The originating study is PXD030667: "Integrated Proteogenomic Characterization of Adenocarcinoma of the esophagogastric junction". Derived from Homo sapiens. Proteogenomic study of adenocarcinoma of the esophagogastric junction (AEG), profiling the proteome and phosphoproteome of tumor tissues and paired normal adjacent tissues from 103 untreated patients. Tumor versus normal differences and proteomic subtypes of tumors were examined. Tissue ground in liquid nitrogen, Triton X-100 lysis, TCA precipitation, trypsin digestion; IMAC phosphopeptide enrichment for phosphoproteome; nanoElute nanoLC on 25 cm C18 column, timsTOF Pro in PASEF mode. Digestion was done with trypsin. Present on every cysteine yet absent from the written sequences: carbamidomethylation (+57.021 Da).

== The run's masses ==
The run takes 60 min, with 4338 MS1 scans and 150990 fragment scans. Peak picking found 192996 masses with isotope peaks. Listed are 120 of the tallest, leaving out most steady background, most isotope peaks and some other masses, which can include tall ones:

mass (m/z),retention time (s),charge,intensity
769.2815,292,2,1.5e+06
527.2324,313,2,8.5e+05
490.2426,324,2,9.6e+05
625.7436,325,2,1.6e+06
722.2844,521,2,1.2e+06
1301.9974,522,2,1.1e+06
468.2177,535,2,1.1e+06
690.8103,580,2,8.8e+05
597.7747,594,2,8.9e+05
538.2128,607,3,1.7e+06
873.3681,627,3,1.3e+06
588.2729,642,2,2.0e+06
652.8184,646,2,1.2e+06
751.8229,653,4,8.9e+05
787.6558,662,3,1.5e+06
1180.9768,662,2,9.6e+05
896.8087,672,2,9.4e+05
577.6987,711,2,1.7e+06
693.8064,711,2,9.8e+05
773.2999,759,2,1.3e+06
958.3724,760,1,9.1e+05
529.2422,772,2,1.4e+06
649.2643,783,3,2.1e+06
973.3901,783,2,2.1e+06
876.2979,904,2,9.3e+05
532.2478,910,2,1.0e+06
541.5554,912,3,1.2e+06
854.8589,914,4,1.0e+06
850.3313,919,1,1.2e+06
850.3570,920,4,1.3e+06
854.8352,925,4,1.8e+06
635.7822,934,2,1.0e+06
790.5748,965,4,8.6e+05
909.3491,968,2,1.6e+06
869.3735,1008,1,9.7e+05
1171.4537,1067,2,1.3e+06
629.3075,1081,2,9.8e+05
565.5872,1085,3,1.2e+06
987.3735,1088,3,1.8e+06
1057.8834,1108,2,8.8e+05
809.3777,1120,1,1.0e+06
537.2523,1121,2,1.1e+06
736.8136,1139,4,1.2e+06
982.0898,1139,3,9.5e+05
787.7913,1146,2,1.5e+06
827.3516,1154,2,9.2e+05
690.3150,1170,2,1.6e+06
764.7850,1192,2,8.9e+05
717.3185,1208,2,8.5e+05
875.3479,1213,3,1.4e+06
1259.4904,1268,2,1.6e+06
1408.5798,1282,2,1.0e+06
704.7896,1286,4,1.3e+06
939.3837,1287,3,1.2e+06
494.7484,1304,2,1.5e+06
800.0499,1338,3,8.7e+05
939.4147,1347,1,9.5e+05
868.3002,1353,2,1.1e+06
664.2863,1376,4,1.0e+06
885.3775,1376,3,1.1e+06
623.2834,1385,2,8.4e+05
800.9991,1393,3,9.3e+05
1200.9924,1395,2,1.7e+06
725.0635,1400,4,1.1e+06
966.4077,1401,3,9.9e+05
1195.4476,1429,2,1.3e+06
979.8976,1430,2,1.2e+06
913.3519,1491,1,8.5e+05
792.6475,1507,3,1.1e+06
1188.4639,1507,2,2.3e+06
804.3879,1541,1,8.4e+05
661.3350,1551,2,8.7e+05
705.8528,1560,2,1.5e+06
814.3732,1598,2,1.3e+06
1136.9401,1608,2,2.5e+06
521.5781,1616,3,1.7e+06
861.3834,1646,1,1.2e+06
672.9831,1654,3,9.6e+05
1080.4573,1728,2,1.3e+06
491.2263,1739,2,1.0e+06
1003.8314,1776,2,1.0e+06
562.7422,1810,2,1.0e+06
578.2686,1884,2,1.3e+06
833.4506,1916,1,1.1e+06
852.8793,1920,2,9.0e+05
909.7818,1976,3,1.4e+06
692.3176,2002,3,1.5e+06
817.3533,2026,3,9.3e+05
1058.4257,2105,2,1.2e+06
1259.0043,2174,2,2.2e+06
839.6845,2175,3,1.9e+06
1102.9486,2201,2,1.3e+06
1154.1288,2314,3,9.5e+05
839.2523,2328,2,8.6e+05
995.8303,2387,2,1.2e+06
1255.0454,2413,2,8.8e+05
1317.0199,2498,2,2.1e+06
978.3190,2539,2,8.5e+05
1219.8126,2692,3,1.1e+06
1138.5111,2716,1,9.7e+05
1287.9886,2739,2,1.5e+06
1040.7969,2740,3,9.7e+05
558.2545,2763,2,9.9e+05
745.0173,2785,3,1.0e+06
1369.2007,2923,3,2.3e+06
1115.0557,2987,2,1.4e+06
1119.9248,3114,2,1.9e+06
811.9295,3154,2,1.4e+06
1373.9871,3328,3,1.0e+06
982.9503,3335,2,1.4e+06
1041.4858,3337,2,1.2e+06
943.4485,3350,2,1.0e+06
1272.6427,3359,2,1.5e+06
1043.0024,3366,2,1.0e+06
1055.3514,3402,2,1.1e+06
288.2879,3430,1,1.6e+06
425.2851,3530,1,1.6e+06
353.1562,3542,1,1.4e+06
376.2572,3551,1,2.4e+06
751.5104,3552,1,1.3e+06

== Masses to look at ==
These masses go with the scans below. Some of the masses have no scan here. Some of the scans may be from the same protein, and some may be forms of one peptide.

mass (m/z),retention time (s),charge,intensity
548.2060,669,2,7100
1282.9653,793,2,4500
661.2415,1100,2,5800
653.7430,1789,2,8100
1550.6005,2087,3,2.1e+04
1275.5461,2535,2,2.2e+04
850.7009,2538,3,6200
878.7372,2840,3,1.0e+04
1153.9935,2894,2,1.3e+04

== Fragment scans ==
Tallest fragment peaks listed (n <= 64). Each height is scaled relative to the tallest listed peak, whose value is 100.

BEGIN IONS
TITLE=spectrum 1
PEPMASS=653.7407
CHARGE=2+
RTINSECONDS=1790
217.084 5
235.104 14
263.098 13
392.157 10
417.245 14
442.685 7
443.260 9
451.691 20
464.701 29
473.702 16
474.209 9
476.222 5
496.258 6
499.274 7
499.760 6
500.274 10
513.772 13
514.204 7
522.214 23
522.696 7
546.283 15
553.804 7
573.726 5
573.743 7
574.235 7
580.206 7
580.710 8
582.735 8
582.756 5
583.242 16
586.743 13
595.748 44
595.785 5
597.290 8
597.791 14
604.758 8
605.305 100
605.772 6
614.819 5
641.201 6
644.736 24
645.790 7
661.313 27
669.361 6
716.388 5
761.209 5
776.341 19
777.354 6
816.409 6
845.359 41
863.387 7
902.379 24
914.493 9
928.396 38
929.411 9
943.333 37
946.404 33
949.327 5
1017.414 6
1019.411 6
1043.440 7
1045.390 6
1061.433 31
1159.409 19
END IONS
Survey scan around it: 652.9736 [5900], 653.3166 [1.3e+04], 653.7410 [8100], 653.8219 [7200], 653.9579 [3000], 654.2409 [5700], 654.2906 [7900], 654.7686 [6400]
Best hit: FDTS[Phospho]DDEELR
ID confidence: near certain
Source protein: Fasciculation and elongation protein zeta-2 (FEZ2, Q9UHY8)
Explained peaks: 417.245: y3 +ELR | 546.283: y4 +E | 661.313: y5 +D | 776.341: y6 +D | 943.333: y7 +S[Phospho] | 522.696: y8++ +T | 1159.409: y9 +D | 580.206: y9++ | 263.098: b2 +FD | 761.209: b6 | 845.359: y7-H3PO4 | 946.404: y8-H3PO4 | 473.702: y8-H3PO4++ | 1061.433: y9-H3PO4 | 235.104: a2 | 604.758: p-H3PO4++ | 644.736: p-H2O++ | 580.710: y9++ iso1

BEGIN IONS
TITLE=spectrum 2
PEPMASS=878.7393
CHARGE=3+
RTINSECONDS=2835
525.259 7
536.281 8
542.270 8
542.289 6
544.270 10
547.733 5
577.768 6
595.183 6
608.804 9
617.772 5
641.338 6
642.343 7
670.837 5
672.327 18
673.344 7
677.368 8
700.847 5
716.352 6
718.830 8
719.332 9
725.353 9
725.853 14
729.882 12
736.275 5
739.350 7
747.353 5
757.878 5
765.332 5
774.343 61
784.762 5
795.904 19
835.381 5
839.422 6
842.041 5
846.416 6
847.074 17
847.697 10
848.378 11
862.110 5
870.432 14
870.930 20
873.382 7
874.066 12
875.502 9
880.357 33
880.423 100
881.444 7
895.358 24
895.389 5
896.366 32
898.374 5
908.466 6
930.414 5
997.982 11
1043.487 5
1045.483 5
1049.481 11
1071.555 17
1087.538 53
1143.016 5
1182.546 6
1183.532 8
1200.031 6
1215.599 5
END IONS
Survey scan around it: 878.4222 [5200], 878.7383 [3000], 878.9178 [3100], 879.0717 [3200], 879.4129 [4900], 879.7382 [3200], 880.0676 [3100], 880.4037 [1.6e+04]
Best hit: RQSST[Phospho]PSAPELGQQPDVNISEWK
ID confidence: long shot
Next best: RQSS[Phospho]TPSAPELGQQPDVNISEWK (long shot); RQS[Phospho]STPSAPELGQQPDVNISEWK (long shot); RQSSTPS[Phospho]APELGQQPDVNISEWK (long shot)
Source protein: Isoform 2 of Phosphorylase b kinase regulatory subunit beta (PHKB, Q93100-2) (or a close relative)
Explained peaks (best match): 1087.538: y9 | 544.270: y9++ | 1215.599: y10 +Q | 672.327: y11++ +Q | 700.847: y12++ +G | 870.432: y15++ +PEL | 997.982: y18++ +PSA | 895.358: b8 | 617.772: b11++ +PEL | 774.343: b14++ +GQQ | 1043.487: b19++ | 542.270: b5-H3PO4 | 725.353: b14-H3PO4++ | 765.332: b14-H2O++ | 1143.016: b21-NH3++ | 725.853: b14-H3PO4++ iso1 | 870.930: y15++ iso1

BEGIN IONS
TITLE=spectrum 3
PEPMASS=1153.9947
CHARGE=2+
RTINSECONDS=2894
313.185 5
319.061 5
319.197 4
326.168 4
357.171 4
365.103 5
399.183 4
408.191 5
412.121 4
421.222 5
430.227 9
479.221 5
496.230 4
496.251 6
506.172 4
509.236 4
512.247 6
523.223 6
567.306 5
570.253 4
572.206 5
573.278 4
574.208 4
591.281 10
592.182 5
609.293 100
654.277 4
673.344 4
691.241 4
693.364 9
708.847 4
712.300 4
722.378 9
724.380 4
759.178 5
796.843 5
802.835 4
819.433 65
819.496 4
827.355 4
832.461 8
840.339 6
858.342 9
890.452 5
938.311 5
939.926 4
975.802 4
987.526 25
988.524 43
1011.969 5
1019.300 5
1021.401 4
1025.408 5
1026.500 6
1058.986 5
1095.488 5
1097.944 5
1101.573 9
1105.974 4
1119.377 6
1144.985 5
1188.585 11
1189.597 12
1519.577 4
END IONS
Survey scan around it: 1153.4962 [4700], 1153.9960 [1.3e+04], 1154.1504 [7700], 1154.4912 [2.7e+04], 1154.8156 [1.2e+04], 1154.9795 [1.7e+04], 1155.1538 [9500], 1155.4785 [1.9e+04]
Best hit: STLQDS[Phospho]DEYSNPAPLPLDQH
ID confidence: likely
Next best: S[Phospho]TLQDSDEYSNPAPLPLDQH (long shot)
Source protein: Leupaxin (LPXN, O60711)
Explained peaks (best match): 512.247: y4 | 609.293: y5 +P | 722.378: y6 +L | 819.433: y7 +P | 890.452: y8 +A | 987.526: y9 +P | 1101.573: y10 +N | 1188.585: y11 +S | 430.227: b4 | 1119.377: b9 | 591.281: y5-H2O | 858.342: b8-H3PO4 | 938.311: b8-H2O | 1021.401: b9-H3PO4 | 1144.985: p-H2O++ | 326.168: PLD internal | 1189.597: y11 iso1

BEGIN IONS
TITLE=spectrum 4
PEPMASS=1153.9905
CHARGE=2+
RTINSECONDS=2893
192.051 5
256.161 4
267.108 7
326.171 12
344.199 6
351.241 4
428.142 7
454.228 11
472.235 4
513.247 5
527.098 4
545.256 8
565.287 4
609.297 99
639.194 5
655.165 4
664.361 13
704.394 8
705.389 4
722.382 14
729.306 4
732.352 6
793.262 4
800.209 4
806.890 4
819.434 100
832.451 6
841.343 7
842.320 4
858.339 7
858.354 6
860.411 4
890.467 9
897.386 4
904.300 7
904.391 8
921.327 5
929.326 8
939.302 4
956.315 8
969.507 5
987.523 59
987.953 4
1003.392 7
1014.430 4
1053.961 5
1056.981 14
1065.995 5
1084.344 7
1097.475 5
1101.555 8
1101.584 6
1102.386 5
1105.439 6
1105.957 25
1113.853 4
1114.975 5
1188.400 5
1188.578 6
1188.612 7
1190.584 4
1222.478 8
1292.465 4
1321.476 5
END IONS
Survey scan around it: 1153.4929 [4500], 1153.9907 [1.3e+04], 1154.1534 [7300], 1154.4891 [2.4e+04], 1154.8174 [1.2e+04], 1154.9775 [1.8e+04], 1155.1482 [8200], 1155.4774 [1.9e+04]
Best hit: STLQDS[Phospho]DEYSNPAPLPLDQH
ID confidence: likely
Next best: S[Phospho]TLQDSDEYSNPAPLPLDQH (long shot)
Source protein: Leupaxin (LPXN, O60711)
Explained peaks (best match): 609.297: y5 | 722.382: y6 +L | 819.434: y7 +P | 890.467: y8 +A | 987.523: y9 +P | 1101.555: y10 +N | 1188.612: y11 +S | 545.256: b5 | 956.315: b8 +S[Phospho]DE | 267.108: y2-NH3 | 969.507: y9-H2O | 732.352: y13-NH3++ | 729.306: b7-H3PO4 | 858.354: b8-H3PO4 | 939.302: b8-NH3 | 1188.400: b10-H2O | 1222.478: b11-H3PO4 | 326.171: PLD internal | 454.228: PLDQ internal | 527.098: DS[Phospho]DE internal | 664.361: PLPLDQ internal

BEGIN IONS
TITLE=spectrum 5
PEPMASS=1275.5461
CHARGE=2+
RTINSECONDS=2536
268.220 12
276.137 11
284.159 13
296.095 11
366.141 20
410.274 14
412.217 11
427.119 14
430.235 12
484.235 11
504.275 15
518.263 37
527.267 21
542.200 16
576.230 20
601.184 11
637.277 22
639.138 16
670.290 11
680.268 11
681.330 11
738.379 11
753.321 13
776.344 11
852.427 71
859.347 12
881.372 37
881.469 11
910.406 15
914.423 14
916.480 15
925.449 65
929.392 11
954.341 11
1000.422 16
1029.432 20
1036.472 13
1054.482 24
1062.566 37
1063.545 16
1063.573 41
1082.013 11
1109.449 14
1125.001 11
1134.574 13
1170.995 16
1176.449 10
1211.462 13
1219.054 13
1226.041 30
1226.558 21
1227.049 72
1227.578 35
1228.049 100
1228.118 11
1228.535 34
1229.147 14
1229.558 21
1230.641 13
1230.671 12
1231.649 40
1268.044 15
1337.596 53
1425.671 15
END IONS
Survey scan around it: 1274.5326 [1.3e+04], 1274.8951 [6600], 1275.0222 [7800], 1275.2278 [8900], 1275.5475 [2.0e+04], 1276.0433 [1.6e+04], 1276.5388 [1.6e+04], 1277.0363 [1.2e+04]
Best hit: STLQDSDEYS[Phospho]NPAPLPLDQHSR
ID confidence: long shot
Next best: STLQDSDEY[Phospho]SNPAPLPLDQHSR (long shot); STLQDS[Phospho]DEYSNPAPLPLDQHSR (long shot); S[Phospho]TLQDSDEYSNPAPLPLDQHSR (long shot)
Source protein: Leupaxin (LPXN, O60711)
Explained peaks (best match): 527.267: y4 | 852.427: y7 +PLD | 1062.566: y9 +PL | 1230.671: y11 +PA | 1125.001: y19++ | 430.235: b4 | 284.159: b3-H2O | 412.217: b4-H2O | 859.347: b8-NH3 | 1226.558: p-H3PO4++ | 1063.573: y9 iso1

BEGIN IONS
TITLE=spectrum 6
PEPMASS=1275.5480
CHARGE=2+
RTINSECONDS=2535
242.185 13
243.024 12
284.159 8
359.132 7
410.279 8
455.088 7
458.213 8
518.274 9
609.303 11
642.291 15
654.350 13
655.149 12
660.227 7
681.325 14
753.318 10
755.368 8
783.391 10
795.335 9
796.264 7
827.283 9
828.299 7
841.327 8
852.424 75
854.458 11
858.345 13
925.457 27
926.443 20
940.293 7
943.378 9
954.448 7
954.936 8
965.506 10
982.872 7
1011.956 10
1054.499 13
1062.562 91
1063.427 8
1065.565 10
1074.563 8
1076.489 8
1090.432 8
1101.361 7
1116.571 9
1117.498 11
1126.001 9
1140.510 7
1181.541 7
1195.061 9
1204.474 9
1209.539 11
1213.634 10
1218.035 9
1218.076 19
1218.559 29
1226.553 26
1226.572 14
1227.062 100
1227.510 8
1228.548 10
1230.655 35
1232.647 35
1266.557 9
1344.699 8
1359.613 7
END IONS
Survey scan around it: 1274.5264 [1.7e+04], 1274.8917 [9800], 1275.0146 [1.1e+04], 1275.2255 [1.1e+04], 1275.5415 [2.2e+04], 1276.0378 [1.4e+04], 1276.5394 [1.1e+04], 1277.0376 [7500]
Best hit: STLQDS[Phospho]DEYSNPAPLPLDQHSR
ID confidence: likely
Next best: S[Phospho]TLQDSDEYSNPAPLPLDQHSR (long shot); STLQDSDEYS[Phospho]NPAPLPLDQHSR (long shot)
Source protein: Leupaxin (LPXN, O60711)
Explained peaks (best match): 642.291: y5 | 755.368: y6 +L | 852.424: y7 +P | 965.506: y8 +L | 1062.562: y9 +P | 1230.655: y11 +PA | 1344.699: y12 +N | 1181.541: y20++ | 827.283: b7 | 1116.571: y10-NH3 | 1213.634: y11-NH3 | 954.448: y17-H3PO4++ | 1011.956: y18-H3PO4++ | 284.159: b3-H2O | 858.345: b8-H3PO4 | 1101.361: b9-H2O | 1226.572: p-H3PO4++ | 1266.557: p-H2O++

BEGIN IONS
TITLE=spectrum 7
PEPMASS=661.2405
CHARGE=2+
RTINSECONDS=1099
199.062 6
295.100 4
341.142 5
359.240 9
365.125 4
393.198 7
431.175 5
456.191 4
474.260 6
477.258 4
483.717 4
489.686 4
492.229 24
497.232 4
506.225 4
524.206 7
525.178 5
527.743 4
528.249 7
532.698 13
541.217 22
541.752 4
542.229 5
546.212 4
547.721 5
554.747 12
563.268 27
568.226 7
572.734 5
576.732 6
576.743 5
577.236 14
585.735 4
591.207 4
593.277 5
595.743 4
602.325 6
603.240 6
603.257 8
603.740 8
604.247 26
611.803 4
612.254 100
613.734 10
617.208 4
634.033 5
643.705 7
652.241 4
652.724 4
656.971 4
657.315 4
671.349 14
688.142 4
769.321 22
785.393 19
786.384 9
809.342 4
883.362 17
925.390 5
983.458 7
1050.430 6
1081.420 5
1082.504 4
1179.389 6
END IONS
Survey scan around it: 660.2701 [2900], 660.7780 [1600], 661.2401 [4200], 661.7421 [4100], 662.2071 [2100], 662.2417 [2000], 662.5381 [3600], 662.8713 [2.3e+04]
Best hit: AAS[Phospho]ENS[Phospho]QDALR
ID confidence: near certain
Source protein: DNA-binding protein Ikaros (IKZF1, Q13422)
Explained peaks: 359.240: y3 +ALR | 474.260: y4 +D | 602.325: y5 +Q | 769.321: y6 +S[Phospho] | 883.362: y7 +N | 1179.389: y9 +S[Phospho]E | 671.349: y6-H3PO4 | 785.393: y7-H3PO4 | 393.198: y7-H3PO4++ | 1081.420: y9-H3PO4 | 541.217: y9-H3PO4++ | 576.743: y10-H3PO4++ | 617.208: y10-NH3++ | 341.142: b4-H3PO4 | 612.254: p-H3PO4++ | 652.241: p-H2O++ | 652.724: p-NH3++

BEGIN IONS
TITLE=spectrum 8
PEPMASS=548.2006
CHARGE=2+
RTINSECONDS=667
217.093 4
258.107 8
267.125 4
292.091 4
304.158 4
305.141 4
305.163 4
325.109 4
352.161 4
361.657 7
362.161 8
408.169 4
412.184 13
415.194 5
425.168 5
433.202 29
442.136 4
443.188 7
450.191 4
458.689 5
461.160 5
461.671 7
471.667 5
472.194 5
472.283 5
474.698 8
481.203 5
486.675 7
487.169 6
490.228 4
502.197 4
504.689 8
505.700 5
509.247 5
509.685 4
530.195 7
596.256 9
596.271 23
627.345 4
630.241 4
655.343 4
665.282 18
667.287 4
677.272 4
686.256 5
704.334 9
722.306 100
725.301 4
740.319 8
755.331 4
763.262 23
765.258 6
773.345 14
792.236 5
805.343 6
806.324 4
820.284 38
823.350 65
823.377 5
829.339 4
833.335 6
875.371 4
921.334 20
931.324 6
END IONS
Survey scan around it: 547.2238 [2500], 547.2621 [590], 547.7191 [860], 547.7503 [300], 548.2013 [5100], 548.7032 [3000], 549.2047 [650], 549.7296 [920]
Best hit: SSTGS[Phospho]YEER
ID confidence: near certain
Source protein: Fasciculation and elongation protein zeta-2 (FEZ2, Q9UHY8)
Explained peaks: 304.158: y2 +ER | 433.202: y3 +E | 596.271: y4 +Y | 763.262: y5 +S[Phospho] | 820.284: y6 +G | 921.334: y7 +T | 504.689: y8++ +S | 792.236: b7 | 415.194: y3-H2O | 665.282: y5-H3PO4 | 722.306: y6-H3PO4 | 361.657: y6-H3PO4++ | 823.350: y7-H3PO4 | 412.184: y7-H3PO4++ | 258.107: b3-H2O

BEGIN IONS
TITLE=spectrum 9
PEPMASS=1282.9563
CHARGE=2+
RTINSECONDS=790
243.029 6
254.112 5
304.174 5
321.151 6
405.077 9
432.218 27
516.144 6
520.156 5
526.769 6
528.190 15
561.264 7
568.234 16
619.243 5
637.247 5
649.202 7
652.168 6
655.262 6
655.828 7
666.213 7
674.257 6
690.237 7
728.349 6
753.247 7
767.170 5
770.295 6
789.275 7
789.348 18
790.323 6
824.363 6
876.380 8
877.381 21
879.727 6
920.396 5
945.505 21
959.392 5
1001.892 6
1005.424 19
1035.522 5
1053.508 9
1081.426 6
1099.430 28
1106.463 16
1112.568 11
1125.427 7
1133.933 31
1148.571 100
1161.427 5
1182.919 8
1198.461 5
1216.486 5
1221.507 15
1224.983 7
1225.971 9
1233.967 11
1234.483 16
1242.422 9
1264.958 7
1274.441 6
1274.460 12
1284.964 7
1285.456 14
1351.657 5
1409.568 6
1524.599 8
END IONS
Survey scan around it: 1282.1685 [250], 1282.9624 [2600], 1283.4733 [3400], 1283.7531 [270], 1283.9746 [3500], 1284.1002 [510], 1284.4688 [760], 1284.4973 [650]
Best hit: EAS[Phospho]PSNSCQDSTDTESNNEEQR
ID confidence: very likely
Source protein: DNA-binding protein Ikaros (IKZF1, Q13422)
Explained peaks: 432.218: y3 +EQR | 561.264: y4 +E | 789.348: y6 +NN | 876.380: y7 +S | 1005.424: y8 +E | 1106.463: y9 +T | 1221.507: y10 +D | 1409.568: y12 +ST | 1524.599: y13 +D | 1099.430: y19++ | 1182.919: y20++ +S[Phospho] | 666.213: b6 | 753.247: b7 +S | 1133.933: y20-H3PO4++ | 568.234: b6-H3PO4 | 655.262: b7-H3PO4 | 1233.967: p-H3PO4++ | 1274.460: p-NH3++ | 674.257: PSNSCQ internal

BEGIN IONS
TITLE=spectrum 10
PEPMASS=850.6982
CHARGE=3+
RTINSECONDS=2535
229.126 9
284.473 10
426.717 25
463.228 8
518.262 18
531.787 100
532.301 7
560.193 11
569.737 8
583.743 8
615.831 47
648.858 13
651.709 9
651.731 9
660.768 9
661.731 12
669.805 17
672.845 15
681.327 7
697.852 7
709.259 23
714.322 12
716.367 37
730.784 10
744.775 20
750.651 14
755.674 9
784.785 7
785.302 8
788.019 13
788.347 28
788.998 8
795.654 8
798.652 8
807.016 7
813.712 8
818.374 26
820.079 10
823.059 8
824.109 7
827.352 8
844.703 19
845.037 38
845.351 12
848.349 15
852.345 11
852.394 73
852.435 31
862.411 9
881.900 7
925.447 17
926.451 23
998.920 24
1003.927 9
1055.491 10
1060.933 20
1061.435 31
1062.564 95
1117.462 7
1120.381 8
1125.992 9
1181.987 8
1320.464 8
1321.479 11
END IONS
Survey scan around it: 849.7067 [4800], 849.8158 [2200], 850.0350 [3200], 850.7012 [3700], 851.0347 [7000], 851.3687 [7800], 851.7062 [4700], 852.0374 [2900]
Best hit: S[Phospho]TLQDSDEYSNPAPLPLDQHSR
ID confidence: toss-up
Next best: STLQDS[Phospho]DEYSNPAPLPLDQHSR (long shot); STLQDSDEY[Phospho]SNPAPLPLDQHSR (long shot); ST[Phospho]LQDSDEYSNPAPLPLDQHSR (long shot)
Source protein: Leupaxin (LPXN, O60711)
Explained peaks (best match): 852.435: y7 | 426.717: y7++ | 1062.564: y9 +PL | 531.787: y9++ | 615.831: y11++ +PA | 672.845: y12++ +N | 716.367: y13++ +S | 862.411: y15++ +EY | 1320.464: b11 | 844.703: p-H2O+++ | 845.037: p-NH3+++

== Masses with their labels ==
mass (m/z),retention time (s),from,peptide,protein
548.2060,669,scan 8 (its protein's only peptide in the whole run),SSTGS[Phospho]YEER,FEZ2 (rests on one peptide)
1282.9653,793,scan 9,EAS[Phospho]PSNSCQDSTDTESNNEEQR,IKZF1
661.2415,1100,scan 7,AAS[Phospho]ENS[Phospho]QDALR,IKZF1
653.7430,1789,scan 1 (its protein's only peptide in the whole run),FDTS[Phospho]DDEELR,FEZ2 (rests on one peptide)
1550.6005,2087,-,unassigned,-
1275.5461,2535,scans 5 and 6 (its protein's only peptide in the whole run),STLQDS[Phospho]DEYSNPAPLPLDQHSR (site uncertain),LPXN (rests on one peptide)
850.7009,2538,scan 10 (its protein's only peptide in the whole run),S[Phospho]TLQDSDEYSNPAPLPLDQHSR (site uncertain),LPXN (rests on one peptide)
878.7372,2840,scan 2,RQSST[Phospho]PSAPELGQQPDVNISEWK (site uncertain),PHKB (or a close relative)
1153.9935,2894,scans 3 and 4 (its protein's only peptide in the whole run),STLQDS[Phospho]DEYSNPAPLPLDQH (site uncertain),LPXN (rests on one peptide)

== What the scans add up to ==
- Scans 1 and 8: 2 peptides of Fasciculation and elongation protein zeta-2 (FEZ2, Q9UHY8). These scans cover residues 132-141 and 204-212 of its 353 residues.
- Scans 3, 4, 5, 6 and 10: 2 peptides of Leupaxin (LPXN, O60711). These scans cover residues 14-35 of its 386 residues.
- Scans 7 and 9: 2 peptides of DNA-binding protein Ikaros (IKZF1, Q13422). These scans cover residues 387-408 and 440-450 of its 519 residues.